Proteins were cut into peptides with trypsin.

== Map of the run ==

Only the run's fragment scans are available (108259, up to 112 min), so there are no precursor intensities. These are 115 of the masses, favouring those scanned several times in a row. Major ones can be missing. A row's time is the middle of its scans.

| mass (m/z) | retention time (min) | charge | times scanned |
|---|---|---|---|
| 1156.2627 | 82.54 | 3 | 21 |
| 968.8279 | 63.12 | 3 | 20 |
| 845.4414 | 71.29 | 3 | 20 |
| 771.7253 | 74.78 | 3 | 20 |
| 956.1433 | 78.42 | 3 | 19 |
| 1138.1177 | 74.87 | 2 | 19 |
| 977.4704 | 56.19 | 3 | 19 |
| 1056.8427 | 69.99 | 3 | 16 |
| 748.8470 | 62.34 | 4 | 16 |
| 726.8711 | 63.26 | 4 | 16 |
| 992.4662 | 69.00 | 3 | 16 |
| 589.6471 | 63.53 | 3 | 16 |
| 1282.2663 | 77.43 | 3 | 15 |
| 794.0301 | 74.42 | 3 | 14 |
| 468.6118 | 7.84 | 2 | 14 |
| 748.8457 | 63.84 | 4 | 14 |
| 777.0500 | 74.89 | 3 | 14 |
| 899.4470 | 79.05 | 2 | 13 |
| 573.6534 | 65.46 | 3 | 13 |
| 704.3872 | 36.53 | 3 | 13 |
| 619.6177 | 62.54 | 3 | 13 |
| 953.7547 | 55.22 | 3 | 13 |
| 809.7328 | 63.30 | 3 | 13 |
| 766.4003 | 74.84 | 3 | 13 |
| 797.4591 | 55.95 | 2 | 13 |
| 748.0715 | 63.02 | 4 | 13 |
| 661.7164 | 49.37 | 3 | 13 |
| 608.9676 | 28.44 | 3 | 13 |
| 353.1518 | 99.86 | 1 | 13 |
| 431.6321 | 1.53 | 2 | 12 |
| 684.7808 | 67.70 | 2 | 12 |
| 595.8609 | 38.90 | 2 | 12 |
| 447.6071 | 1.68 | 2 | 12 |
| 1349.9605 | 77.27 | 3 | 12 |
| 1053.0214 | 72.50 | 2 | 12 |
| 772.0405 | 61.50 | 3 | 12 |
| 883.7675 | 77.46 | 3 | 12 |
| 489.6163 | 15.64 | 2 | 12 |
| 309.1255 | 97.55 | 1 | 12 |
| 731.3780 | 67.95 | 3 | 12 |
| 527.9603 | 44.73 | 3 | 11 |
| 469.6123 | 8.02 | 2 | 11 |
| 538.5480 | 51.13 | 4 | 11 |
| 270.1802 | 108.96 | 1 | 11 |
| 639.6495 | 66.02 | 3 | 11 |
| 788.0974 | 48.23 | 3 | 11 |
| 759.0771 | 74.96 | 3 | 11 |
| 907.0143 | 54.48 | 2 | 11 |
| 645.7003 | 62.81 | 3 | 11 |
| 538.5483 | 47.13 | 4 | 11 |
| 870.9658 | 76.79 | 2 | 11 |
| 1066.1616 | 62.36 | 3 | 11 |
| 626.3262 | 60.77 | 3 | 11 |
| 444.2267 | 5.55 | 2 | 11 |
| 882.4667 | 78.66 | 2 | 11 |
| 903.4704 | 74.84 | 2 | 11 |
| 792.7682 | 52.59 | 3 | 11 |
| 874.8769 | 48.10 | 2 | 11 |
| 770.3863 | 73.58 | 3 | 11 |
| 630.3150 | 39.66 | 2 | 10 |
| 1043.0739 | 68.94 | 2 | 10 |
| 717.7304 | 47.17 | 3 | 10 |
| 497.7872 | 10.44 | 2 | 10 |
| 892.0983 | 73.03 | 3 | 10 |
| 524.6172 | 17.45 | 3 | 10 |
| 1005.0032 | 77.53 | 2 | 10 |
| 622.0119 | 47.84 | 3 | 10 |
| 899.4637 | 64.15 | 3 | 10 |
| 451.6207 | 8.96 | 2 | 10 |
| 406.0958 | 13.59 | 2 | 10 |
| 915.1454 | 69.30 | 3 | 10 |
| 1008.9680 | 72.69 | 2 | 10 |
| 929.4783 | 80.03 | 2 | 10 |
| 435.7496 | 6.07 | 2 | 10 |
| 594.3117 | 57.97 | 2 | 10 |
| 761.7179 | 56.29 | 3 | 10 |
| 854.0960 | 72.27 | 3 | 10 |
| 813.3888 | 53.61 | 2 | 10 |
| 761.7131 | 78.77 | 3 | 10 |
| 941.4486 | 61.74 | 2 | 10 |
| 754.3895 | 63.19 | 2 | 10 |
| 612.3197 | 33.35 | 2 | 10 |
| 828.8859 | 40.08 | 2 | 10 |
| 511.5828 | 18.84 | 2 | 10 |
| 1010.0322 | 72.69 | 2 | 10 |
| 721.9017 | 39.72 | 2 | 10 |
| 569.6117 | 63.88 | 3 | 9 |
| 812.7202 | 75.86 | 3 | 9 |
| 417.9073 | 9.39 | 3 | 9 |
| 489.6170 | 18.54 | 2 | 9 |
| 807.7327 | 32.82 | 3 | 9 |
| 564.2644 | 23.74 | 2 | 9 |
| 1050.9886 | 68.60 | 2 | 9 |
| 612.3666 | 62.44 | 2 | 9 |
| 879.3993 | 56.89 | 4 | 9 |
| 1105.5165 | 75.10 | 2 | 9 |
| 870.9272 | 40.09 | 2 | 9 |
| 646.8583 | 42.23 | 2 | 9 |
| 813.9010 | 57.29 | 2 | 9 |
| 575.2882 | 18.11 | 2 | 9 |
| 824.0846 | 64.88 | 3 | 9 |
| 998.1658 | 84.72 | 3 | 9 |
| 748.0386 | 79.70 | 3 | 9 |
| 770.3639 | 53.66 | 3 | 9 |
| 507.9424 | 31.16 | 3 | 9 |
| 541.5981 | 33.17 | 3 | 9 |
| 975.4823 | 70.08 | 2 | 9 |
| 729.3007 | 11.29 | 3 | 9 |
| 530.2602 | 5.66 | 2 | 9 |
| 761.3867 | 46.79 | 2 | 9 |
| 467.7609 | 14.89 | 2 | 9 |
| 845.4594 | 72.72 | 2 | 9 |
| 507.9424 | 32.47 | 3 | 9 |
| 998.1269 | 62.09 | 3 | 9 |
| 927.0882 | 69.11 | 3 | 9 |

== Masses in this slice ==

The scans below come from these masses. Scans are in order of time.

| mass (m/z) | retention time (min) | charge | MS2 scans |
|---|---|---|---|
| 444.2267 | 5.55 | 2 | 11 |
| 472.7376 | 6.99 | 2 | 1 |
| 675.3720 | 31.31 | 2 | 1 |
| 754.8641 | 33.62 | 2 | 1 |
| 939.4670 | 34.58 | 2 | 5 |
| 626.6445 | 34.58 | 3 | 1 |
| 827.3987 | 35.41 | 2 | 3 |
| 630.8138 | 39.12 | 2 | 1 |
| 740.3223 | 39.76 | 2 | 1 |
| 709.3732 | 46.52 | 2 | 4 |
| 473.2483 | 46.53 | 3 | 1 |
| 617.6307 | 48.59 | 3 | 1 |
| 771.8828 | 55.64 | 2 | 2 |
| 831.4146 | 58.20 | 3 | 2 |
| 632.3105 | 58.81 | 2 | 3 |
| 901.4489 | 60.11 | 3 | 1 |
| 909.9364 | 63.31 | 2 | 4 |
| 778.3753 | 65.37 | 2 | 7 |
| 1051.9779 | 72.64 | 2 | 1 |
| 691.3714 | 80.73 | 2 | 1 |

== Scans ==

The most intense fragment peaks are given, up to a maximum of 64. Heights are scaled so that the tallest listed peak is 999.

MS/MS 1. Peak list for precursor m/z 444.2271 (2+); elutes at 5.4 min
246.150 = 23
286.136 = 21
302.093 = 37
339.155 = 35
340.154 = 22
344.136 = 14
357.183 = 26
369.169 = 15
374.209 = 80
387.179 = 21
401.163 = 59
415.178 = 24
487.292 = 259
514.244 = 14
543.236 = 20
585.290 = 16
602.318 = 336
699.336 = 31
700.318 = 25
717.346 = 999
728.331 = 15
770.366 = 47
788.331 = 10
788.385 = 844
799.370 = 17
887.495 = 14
Interpretation: VADDIQAR - 0.99
Interpreted peaks: 717.35 [y6] | 788.39 [y7] | 602.32 [y5] | 487.29 [y4] | 374.21 [y3] | 401.16 [b4] | 770.37 [y7-H2O] | 302.09 [int. ADD] | 699.34 [y6-H2O] | 357.18 [y3-NH3] | 700.32 [y6-NH3] | 415.18 [int. ADDI] | 246.15 [y2] | 286.14 [b3] | 585.29 [y5-NH3] | 514.24 [b5]

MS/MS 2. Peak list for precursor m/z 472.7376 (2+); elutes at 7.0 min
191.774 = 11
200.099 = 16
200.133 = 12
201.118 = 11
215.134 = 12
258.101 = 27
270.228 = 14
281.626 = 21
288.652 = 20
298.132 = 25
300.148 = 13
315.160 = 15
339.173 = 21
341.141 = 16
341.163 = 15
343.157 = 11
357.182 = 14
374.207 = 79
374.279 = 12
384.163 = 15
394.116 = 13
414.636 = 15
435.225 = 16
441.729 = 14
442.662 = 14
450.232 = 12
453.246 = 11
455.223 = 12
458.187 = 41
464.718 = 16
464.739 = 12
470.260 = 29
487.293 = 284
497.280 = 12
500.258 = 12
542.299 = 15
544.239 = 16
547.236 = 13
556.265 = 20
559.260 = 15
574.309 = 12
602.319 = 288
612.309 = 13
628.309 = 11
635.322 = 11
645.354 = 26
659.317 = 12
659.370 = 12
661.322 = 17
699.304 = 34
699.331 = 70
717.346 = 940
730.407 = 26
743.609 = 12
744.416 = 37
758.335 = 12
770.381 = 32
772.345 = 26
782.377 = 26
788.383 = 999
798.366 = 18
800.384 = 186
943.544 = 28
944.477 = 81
Relative to scan 1, this peptide measures about 57.02 Da heavier. Recurring here: scan 1's y3, y4, y5, y6 and y7. Shifted by that mass: that scan's b3 to 343.16, b4 to 458.19.
Interpretation: (cam)-VADDIQAR - 0.85
Interpreted peaks: 788.38 [y7] | 717.35 [y6] | 602.32 [y5] | 487.29 [y4] | 944.48 [p] | 374.21 [y3] | 699.33 [b6] | 458.19 [b4] | 770.38 [b7] | 470.26 [y4-NH3] | 200.10 [int. QA] | 315.16 [a3] | 357.18 [y3-NH3] | 343.16 [b3]

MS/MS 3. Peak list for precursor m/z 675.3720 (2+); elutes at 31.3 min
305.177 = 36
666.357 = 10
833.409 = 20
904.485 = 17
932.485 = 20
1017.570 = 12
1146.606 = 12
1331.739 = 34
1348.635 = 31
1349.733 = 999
Interpretation: VRDLYEGVLTGK - 0.90
Interpreted peaks: 305.18 [y3] | 833.41 [b7] | 932.49 [b8] | 904.49 [a8] | 1146.61 [b10] | 666.36 [p-H2O++]

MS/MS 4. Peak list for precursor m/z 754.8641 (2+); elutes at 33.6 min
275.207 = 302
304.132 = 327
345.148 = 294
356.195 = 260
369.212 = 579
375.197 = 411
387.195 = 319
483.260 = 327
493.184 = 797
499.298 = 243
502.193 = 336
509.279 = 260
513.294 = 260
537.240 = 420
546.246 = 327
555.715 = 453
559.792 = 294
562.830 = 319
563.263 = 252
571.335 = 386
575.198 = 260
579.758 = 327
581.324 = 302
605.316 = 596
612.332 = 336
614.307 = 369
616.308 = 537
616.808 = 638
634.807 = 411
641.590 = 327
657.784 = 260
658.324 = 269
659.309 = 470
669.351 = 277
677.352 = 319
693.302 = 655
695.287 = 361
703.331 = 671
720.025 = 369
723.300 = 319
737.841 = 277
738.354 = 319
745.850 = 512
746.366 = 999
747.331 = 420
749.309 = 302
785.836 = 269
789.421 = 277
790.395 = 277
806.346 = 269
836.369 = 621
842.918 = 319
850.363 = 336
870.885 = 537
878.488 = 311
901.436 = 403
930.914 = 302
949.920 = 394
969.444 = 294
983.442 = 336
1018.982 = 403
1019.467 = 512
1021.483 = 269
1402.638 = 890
Interpretation: not identified

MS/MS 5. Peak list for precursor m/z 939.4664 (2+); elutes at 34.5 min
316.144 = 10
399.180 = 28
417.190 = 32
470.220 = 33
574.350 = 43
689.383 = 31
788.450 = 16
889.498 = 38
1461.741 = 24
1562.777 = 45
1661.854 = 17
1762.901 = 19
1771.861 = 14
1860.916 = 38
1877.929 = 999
Interpretation: DTVTAGEDSITVDGKEIK - 0.90
Interpreted peaks: 1877.93 [p] | 1562.78 [y15] | 574.35 [y5] | 889.50 [y8] | 470.22 [b5-H2O] | 689.38 [y6] | 1461.74 [y14] | 1762.90 [y17] | 1661.85 [y16] | 788.45 [y7]

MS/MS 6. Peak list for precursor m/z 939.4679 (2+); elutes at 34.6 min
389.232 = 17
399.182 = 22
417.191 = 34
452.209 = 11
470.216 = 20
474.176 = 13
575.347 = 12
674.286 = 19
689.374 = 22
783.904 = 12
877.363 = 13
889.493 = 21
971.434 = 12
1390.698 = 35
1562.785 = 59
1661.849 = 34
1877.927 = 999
Same precursor as scan 5 and at about the same time. Shared peaks include that scan's y6, y8, y15 and y16.
Interpretation: DTVTAGEDSITVDGKEIK - 0.90
Interpreted peaks: 1877.93 [p] | 1562.79 [y15] | 1390.70 [y13] | 417.19 [b4] | 1661.85 [y16] | 399.18 [b4-H2O] | 689.37 [y6] | 889.49 [y8] | 470.22 [b5-H2O] | 674.29 [b7] | 389.23 [y3] | 971.43 [b10-H2O]

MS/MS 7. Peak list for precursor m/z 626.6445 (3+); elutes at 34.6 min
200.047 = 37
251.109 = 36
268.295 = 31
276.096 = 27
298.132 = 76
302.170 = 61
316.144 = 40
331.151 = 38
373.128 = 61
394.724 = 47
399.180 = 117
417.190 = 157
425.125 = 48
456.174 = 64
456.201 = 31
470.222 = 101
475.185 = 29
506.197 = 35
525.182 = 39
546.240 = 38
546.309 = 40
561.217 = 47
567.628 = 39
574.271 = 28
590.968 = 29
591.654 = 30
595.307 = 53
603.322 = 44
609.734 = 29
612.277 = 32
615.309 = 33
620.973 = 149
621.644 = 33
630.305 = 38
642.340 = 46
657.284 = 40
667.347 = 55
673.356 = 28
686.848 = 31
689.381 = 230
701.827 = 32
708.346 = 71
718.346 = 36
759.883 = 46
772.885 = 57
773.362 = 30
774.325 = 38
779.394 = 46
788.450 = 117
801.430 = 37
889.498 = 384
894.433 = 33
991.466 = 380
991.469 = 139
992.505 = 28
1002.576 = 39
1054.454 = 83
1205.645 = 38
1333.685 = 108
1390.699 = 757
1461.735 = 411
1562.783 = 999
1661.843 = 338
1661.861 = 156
The same neutral mass as scan 5, at another charge and at about the same time. Shared peaks include scan 5's y6, y7, y8, y14, y15 and y16.
Interpretation: DTVTAGEDSITVDGKEIK - 0.99
Interpreted peaks: 1562.78 [y15] | 1390.70 [y13] | 1461.74 [y14] | 889.50 [y8] | 689.38 [y6] | 417.19 [b4] | 1661.86 [y16] | 620.97 [p-NH3+++] | 399.18 [b4-H2O] | 788.45 [y7] | 1333.69 [y12] | 470.22 [b5-H2O] | 302.17 [int. TVT] | 772.89 [y15-H2O++] | 667.35 [y12++] | 394.72 [y7++] | 1002.58 [y9] | 686.85 [y13-H2O++]

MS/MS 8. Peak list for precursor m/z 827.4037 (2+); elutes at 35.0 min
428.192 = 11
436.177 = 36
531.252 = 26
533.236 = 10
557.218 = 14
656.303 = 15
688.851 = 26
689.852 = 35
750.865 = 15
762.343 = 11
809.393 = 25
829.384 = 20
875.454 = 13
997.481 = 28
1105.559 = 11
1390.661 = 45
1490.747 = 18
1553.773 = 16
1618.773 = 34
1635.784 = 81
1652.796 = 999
Interpretation: YNGTITEVEEWGKK - 0.90
Interpreted peaks: 436.18 [b4] | 531.25 [b5-H2O] | 688.85 [y12++] | 1490.75 [y13] | 875.45 [y7] | 1105.56 [y9] | 762.34 [b7-NH3]

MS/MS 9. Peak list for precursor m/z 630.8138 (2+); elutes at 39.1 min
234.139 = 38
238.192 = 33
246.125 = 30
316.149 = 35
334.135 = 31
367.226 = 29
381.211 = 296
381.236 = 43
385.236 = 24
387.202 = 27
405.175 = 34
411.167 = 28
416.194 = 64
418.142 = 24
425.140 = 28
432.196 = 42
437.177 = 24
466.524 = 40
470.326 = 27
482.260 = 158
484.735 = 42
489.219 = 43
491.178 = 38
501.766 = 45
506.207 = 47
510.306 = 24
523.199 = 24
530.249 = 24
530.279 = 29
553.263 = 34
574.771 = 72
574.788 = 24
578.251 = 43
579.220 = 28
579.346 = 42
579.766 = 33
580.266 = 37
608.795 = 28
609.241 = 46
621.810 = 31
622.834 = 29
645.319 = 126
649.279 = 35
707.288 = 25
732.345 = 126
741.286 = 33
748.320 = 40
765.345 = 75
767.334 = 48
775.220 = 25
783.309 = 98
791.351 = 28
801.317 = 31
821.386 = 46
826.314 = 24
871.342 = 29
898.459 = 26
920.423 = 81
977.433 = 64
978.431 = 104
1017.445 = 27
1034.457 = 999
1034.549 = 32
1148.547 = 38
Interpretation: IIGGGMSYTFSK - 0.99
Interpreted peaks: 1034.46 [y10] | 381.21 [y3] | 482.26 [y4] | 645.32 [y5] | 732.35 [y6] | 920.42 [y8] | 977.43 [y9] | 489.22 [y9++] | 432.20 [y7++] | 234.14 [y2] | 621.81 [p-H2O++] | 1017.45 [y10-NH3]

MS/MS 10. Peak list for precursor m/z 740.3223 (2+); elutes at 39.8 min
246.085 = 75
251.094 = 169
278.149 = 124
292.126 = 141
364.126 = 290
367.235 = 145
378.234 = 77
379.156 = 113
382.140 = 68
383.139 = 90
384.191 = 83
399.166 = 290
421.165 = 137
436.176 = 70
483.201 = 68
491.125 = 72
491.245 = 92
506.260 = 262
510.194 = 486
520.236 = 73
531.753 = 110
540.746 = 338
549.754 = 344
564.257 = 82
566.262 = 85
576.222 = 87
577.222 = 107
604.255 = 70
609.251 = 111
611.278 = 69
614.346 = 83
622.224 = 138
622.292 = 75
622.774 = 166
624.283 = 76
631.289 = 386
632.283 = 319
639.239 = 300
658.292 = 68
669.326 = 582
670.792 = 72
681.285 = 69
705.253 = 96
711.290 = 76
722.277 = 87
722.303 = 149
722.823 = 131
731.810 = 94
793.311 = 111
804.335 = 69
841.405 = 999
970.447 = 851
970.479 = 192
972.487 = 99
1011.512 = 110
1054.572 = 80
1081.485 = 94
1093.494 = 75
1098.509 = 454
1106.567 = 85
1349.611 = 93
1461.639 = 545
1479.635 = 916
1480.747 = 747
Interpretation: MSYQETAYEVMK - 0.99
Interpreted peaks: 841.41 [y7] | 1479.64 [p] | 970.45 [y8] | 669.33 [y5] | 510.19 [b4] | 1098.51 [y9] | 631.29 [y10++] | 549.75 [y9++] | 540.75 [y9-H2O++] | 639.24 [b5] | 364.13 [b3-H2O] | 506.26 [y4] | 622.77 [y10-NH3++] | 292.13 [int. YQ] | 622.22 [b5-NH3] | 421.17 [int. YQE] | 278.15 [y2] | 379.16 [int. SYQ] | 793.31 [b7-H2O] | 731.81 [p-NH3++] | 1081.49 [y9-NH3] | 722.28 [b6-H2O] | 622.29 [y10-H2O++] | 382.14 [b3]

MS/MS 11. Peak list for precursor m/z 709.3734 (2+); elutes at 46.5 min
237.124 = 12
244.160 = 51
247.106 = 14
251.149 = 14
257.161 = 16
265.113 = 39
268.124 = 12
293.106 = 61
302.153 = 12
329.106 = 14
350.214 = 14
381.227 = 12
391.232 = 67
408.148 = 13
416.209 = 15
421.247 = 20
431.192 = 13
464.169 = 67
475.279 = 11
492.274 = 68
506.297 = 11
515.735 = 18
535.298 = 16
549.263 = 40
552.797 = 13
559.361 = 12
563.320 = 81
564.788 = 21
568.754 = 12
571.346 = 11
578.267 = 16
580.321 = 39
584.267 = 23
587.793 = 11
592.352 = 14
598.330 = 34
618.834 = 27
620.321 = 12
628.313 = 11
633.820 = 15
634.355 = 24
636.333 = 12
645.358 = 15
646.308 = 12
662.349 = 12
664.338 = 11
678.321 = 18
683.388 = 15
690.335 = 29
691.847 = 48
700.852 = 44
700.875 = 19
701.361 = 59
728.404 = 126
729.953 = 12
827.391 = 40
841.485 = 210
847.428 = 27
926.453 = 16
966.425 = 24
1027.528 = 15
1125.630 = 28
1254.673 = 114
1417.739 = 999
Interpretation: YENGILHVTFPK - 0.99
Interpreted peaks: 1417.74 [p] | 841.49 [y7] | 728.40 [y6] | 1254.67 [y11] | 563.32 [y10++] | 492.27 [y4] | 391.23 [y3] | 464.17 [b4] | 293.11 [b2] | 244.16 [y2] | 700.85 [p-NH3++] | 827.39 [b7] | 265.11 [a2] | 690.34 [b6] | 1125.63 [y10] | 618.83 [y11-H2O++] | 421.25 [y7++] | 926.45 [b8] | 350.21 [int. LHV] | 662.35 [a6] | 506.30 [y9++] | 587.79 [b10++]

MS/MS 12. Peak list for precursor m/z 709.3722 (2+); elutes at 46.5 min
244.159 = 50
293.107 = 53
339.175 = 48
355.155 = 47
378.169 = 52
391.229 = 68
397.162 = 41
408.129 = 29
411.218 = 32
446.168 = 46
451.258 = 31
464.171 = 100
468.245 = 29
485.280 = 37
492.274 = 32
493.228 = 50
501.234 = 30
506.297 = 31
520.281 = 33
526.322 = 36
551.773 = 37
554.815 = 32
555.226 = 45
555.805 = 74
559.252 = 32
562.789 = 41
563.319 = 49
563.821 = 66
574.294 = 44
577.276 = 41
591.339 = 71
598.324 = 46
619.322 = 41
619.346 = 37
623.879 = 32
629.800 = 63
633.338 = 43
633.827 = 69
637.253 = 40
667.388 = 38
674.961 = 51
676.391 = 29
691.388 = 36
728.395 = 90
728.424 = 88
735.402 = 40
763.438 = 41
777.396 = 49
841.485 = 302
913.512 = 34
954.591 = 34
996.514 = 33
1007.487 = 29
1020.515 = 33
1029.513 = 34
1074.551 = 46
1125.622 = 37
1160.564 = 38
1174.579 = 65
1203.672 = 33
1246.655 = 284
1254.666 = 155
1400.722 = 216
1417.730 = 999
The same precursor as scan 11 and at about the same time. Shared peaks include scan 11's y3, y4, y6, y7, y9++, y10, y10++ and y11.
Interpretation: YENGILHVTFPK - 0.99
Interpreted peaks: 1417.73 [p] | 841.49 [y7] | 1254.67 [y11] | 464.17 [b4] | 728.40 [y6] | 591.34 [y5] | 391.23 [y3] | 563.82 [y10++ isotope] | 1174.58 [b10] | 293.11 [b2] | 244.16 [y2] | 563.32 [y10++] | 446.17 [b4-H2O] | 619.32 [y11-NH3++] | 1125.62 [y10] | 492.27 [y4] | 554.82 [y10-NH3++] | 559.25 [b5-H2O] | 451.26 [int. LHVT] | 506.30 [y9++]

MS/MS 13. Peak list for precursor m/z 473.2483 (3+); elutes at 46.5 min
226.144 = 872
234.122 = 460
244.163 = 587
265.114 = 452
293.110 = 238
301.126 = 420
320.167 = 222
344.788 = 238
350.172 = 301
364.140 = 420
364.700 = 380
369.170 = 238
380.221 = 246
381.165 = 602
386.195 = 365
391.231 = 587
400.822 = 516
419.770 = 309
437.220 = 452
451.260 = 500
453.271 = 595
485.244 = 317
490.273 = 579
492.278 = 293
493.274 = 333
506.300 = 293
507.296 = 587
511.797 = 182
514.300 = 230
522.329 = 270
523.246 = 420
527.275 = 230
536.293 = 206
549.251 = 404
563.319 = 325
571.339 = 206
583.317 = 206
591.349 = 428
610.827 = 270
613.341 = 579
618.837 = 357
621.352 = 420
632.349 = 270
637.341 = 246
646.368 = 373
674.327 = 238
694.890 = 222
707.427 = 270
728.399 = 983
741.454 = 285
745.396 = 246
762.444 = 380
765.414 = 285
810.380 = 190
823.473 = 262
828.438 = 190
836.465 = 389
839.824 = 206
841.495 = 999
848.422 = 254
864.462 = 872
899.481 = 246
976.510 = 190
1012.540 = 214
The same neutral mass as scan 12, at another charge and at about the same time. Recurring here: that scan's y2, y3, y4, y5, y6, y7, y9++ and y10++.
Interpretation: YENGILHVTFPK - 0.99
Interpreted peaks: 841.50 [y7] | 728.40 [y6] | 244.16 [y2] | 391.23 [y3] | 451.26 [int. LHVT] | 265.11 [a2] | 591.35 [y5] | 364.70 [y6++] | 618.84 [y11-H2O++] | 563.32 [y10++] | 485.24 [int. HVTF] | 492.28 [y4] | 506.30 [y9++] | 823.47 [y7-H2O] | 293.11 [b2] | 810.38 [b7-NH3]

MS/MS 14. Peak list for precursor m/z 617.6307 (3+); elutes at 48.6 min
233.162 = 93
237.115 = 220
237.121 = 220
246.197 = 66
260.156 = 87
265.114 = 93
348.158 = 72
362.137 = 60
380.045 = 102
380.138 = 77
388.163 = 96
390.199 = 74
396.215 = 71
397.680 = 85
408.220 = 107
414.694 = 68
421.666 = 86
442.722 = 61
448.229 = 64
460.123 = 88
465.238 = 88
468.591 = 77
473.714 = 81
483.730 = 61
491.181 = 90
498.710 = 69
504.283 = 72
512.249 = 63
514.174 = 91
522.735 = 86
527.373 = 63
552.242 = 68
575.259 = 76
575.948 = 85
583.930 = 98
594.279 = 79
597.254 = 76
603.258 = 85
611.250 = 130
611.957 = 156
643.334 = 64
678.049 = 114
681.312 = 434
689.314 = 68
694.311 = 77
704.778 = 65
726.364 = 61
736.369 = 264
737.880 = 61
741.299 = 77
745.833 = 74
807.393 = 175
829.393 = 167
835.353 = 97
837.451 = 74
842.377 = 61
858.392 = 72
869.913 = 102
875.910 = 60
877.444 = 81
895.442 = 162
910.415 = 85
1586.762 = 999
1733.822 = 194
Interpretation: no confident match

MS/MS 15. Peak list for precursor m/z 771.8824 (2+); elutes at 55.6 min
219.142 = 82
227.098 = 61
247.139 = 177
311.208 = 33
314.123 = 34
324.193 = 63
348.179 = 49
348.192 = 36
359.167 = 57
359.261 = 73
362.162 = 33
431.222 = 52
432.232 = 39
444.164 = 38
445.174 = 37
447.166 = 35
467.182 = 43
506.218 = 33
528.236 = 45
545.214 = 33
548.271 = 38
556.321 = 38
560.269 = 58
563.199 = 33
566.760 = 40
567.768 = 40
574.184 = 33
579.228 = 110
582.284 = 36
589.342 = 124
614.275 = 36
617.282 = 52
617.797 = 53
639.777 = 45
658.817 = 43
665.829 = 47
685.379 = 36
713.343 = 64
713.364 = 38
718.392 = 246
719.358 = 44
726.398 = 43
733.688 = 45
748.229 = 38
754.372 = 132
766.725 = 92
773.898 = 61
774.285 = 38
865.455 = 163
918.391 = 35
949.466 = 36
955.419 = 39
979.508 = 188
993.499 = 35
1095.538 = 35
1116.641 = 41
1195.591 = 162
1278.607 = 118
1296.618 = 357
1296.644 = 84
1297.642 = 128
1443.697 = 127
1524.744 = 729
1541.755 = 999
Interpretation: VFTTDNFETEVLK - 0.99
Interpreted peaks: 718.39 [y6] | 979.51 [y8] | 865.46 [y7] | 1195.59 [y10] | 1297.64 [y11 isotope] | 1443.70 [y12] | 1278.61 [y11-H2O] | 1296.64 [y11] | 359.26 [y3] | 713.34 [y12-H2O++] | 431.22 [b4-H2O] | 348.19 [b3]

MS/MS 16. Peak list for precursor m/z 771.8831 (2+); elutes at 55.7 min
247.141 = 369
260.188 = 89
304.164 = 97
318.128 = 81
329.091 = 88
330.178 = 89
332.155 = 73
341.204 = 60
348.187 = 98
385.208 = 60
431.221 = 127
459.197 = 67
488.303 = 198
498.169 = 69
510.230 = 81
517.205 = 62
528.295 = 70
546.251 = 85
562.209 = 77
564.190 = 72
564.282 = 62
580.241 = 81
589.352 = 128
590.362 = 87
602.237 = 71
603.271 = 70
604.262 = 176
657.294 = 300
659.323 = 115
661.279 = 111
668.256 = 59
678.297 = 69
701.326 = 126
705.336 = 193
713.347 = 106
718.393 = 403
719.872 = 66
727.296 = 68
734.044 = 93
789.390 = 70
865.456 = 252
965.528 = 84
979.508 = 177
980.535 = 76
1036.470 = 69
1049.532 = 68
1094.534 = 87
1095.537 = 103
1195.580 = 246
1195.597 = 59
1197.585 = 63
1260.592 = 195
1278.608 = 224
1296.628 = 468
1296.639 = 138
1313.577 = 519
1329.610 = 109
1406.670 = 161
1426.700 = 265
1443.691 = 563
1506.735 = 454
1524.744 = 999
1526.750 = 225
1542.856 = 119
The same precursor as scan 15 and at about the same time. Recurring here: that scan's b3, y6, y7, y8, y10, y11 and y12.
Interpretation: VFTTDNFETEVLK - 0.99
Interpreted peaks: 1443.69 [y12] | 1296.63 [y11] | 718.39 [y6] | 247.14 [b2] | 1426.70 [y12-NH3] | 865.46 [y7] | 1195.58 [y10] | 1278.61 [y11-H2O] | 488.30 [y4] | 979.51 [y8] | 589.35 [y5] | 431.22 [b4-H2O] | 661.28 [b6-NH3] | 713.35 [y12-H2O++] | 1095.54 [y9 isotope] | 348.19 [b3] | 330.18 [b3-H2O] | 1094.53 [y9] | 546.25 [b5-H2O] | 318.13 [int. TTD] | 678.30 [b6]

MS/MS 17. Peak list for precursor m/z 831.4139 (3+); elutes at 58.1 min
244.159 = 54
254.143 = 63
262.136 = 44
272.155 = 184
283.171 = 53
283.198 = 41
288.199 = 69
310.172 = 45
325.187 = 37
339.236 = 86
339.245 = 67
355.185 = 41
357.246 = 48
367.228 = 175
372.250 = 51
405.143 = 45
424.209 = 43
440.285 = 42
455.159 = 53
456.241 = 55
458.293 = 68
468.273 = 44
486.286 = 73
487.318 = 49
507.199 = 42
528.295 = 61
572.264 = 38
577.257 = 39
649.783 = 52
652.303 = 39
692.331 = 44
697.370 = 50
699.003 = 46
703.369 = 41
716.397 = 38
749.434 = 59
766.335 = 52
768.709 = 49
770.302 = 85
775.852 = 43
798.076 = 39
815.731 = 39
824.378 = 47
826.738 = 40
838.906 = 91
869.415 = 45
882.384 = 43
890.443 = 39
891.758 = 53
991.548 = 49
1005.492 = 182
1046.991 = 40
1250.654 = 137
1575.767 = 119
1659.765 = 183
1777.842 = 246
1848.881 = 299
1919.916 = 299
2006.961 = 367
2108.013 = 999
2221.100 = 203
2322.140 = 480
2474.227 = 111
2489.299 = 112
Interpretation: GITITSAATTC(cam)HWTLEEFTKPK - 0.99
Interpreted peaks: 2108.01 [y18] | 2322.14 [y20] | 2006.96 [y17] | 1848.88 [y15] | 1919.92 [y16] | 1777.84 [y14] | 2221.10 [y19] | 272.16 [b3] | 1659.77 [y13-NH3] | 367.23 [b4-H2O] | 1575.77 [y12] | 838.91 [y13++] | 486.29 [b5] | 749.43 [y6] | 991.55 [y8] | 468.27 [b5-H2O]

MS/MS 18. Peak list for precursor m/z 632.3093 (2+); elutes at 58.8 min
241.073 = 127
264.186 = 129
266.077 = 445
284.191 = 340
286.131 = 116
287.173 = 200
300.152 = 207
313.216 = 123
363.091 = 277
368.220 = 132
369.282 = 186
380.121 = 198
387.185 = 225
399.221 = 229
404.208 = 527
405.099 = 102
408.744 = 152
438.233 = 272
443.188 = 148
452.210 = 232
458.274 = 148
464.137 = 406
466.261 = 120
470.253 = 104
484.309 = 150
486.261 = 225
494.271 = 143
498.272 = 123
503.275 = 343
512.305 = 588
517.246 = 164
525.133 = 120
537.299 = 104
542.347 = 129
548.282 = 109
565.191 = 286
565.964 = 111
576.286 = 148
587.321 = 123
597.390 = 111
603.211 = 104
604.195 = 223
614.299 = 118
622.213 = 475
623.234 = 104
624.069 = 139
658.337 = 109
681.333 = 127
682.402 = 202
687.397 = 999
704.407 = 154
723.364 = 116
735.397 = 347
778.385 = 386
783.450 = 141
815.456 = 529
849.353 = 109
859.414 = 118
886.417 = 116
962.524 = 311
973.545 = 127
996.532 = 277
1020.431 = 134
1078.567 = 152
Interpretation: IIGIDLGTTNSC(cam) - 0.99
Interpreted peaks: 512.31 [b5] | 622.21 [y6-NH3] | 266.08 [y2] | 464.14 [y4-NH3] | 284.19 [b3] | 565.19 [y5-NH3] | 363.09 [y3-NH3] | 399.22 [int. IGID] | 387.19 [int. DLGT] | 682.40 [b7] | 380.12 [y3] | 484.31 [a5] | 783.45 [b8] | 1020.43 [y10-NH3] | 849.35 [y8-H2O]

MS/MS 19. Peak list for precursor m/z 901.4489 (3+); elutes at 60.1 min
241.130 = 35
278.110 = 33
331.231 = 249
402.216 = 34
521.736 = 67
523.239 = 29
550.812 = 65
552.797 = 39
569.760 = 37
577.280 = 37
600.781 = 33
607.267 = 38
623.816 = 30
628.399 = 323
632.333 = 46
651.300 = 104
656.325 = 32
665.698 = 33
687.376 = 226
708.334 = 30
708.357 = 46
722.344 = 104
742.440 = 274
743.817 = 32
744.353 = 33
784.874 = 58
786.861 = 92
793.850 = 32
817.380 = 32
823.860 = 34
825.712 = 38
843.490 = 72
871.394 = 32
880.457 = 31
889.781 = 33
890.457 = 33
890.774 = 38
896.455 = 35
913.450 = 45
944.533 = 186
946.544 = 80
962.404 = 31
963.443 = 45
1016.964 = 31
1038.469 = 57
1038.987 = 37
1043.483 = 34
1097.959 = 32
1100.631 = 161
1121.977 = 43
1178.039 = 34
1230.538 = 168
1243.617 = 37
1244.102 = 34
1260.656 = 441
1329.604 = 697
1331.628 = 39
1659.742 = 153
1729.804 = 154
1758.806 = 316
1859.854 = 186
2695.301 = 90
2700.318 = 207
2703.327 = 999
Interpretation: VEDIREANDMGVIC(cam)GVTTNPSLIAK - 0.90
Interpreted peaks: 1329.60 [b12] | 1260.66 [y12] | 628.40 [y6] | 1758.81 [b16] | 742.44 [y7] | 331.23 [y3] | 687.38 [y13++] | 944.53 [y9] | 1859.85 [b17] | 1230.54 [b11] | 1100.63 [y11] | 1659.74 [b15] | 843.49 [y8] | 521.74 [b9++] | 550.81 [y11++] | 607.27 [b11-NH3++] | 1243.62 [y12-NH3] | 1178.04 [b22-NH3++] | 871.39 [b16-NH3++]

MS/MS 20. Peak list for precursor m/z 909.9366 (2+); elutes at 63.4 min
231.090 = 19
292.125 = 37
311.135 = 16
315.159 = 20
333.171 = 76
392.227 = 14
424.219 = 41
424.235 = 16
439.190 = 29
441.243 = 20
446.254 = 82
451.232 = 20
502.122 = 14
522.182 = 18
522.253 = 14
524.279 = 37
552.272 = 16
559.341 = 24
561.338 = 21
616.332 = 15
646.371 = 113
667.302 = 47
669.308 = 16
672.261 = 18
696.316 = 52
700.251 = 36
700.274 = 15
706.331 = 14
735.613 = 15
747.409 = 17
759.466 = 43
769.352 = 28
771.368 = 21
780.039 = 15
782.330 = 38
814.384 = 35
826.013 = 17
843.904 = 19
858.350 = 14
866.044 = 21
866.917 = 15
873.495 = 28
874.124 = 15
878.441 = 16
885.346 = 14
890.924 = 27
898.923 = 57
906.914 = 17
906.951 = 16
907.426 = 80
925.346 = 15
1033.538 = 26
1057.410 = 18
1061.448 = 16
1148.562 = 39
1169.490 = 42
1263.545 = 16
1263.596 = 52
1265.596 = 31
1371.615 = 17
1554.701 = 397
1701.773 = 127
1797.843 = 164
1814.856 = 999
Interpretation: no peptide assigned

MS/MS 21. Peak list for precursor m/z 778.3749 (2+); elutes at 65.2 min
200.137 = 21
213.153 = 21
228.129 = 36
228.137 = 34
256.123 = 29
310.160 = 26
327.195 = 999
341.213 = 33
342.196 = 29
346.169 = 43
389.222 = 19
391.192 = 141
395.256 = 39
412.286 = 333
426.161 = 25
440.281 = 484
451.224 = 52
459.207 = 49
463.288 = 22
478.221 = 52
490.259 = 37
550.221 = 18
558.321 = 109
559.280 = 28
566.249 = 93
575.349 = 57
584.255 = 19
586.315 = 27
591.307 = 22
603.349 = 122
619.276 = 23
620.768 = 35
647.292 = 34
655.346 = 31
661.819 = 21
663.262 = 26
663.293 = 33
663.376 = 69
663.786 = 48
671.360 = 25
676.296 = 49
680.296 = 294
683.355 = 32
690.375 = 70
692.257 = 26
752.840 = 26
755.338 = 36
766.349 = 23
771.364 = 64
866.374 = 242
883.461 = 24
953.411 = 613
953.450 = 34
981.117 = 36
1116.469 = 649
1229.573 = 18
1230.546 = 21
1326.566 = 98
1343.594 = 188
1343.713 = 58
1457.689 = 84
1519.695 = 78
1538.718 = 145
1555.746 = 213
Interpretation: VINIYSWNDEFR - 0.99
Interpreted peaks: 327.20 [b3] | 1116.47 [y8] | 953.41 [y7] | 440.28 [b4] | 412.29 [a4] | 680.30 [y5] | 866.37 [y6] | 1555.75 [p] | 1343.59 [y10] | 603.35 [b5] | 1326.57 [y10-NH3] | 566.25 [y4] | 690.38 [b6] | 575.35 [a5] | 451.22 [y3] | 663.79 [y10-NH3++] | 663.29 [y10-H2O++] | 586.32 [b5-NH3] | 663.26 [y5-NH3] | 1229.57 [y9] | 550.22 [y8-NH3++]

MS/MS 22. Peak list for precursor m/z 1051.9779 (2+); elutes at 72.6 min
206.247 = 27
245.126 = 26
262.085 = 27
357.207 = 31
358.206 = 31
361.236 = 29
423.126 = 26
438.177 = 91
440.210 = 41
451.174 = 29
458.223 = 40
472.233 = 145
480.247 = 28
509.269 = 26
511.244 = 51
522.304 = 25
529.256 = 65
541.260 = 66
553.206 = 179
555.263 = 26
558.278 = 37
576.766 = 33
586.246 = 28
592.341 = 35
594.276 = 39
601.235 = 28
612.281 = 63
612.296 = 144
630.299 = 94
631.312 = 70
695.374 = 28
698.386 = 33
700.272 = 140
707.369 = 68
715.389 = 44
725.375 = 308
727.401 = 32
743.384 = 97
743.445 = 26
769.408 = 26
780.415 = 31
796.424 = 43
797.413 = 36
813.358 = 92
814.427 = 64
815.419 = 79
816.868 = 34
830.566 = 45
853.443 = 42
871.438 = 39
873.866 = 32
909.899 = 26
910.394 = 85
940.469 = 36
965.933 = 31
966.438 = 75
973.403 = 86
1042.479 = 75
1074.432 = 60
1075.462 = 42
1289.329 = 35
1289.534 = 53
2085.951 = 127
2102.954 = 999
Interpretation: ATLADGTIAGSATC(cam)LFDC(cam)MK - 0.99
Interpreted peaks: 725.38 [b8-H2O] | 553.21 [y4] | 472.23 [b5] | 612.30 [b7-H2O] | 700.27 [y5] | 743.38 [b8] | 630.30 [b7] | 813.36 [y6] | 438.18 [y3] | 973.40 [y7] | 529.26 [b6] | 814.43 [b9] | 1074.43 [y8] | 1289.53 [y11] | 511.24 [b6-H2O] | 715.39 [a8] | 796.42 [b9-H2O] | 853.44 [b10-H2O] | 871.44 [b10] | 940.47 [b11-H2O] | 873.87 [y16++] | 357.21 [b4] | 965.93 [y18++] | 262.09 [int. TC(cam)] | 423.13 [int. FDC(cam)]

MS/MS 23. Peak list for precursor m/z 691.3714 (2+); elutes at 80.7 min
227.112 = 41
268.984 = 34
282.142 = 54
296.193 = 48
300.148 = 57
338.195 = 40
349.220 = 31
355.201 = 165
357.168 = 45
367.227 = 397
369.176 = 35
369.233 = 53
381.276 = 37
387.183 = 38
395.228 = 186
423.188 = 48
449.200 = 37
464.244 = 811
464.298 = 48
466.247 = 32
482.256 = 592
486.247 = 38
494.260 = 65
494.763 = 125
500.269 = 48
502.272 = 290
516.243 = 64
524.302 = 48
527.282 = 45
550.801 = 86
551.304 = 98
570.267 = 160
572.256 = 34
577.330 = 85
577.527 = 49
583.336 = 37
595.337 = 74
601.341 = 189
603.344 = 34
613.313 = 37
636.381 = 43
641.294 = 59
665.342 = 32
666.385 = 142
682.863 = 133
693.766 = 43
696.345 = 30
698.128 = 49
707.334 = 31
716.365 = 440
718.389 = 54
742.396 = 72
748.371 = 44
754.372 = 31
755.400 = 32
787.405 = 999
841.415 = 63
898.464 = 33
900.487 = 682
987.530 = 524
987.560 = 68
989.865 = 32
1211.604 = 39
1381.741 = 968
Interpretation: (pyro)-QGLISIADVFHAK - 0.99
Interpreted peaks: 787.41 [y7] | 1381.74 [p] | 464.24 [b5-H2O] | 900.49 [y8] | 482.26 [b5] | 987.53 [y9] | 716.37 [y6] | 502.27 [y4] | 601.34 [y5] | 395.23 [b4] | 355.20 [y3] | 666.39 [b7] | 682.86 [p-NH3++] | 551.30 [y10++ isotope] | 550.80 [y10++] | 577.33 [b6-H2O] | 595.34 [b6] | 494.26 [y9++] | 282.14 [b3] | 387.18 [int. SIAD]

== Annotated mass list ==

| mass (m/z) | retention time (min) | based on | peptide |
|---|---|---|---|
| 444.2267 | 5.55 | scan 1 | VADDIQAR |
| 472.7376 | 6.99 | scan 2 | (cam)-VADDIQAR |
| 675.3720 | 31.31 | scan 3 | VRDLYEGVLTGK |
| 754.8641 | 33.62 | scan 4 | unknown |
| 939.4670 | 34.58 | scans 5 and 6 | DTVTAGEDSITVDGKEIK |
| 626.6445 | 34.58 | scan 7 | DTVTAGEDSITVDGKEIK |
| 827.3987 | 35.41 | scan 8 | YNGTITEVEEWGKK |
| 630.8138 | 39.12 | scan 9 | IIGGGMSYTFSK |
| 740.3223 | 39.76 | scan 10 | MSYQETAYEVMK |
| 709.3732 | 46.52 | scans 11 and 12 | YENGILHVTFPK |
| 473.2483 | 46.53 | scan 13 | YENGILHVTFPK |
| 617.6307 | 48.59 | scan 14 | unknown |
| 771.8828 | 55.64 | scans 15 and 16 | VFTTDNFETEVLK |
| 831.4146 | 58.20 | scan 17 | GITITSAATTC(cam)HWTLEEFTKPK |
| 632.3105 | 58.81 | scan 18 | IIGIDLGTTNSC(cam) |
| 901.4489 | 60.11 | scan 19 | VEDIREANDMGVIC(cam)GVTTNPSLIAK |
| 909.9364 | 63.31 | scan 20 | unknown |
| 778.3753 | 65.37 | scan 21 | VINIYSWNDEFR |
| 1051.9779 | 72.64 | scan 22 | ATLADGTIAGSATC(cam)LFDC(cam)MK |
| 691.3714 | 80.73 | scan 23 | (pyro)-QGLISIADVFHAK |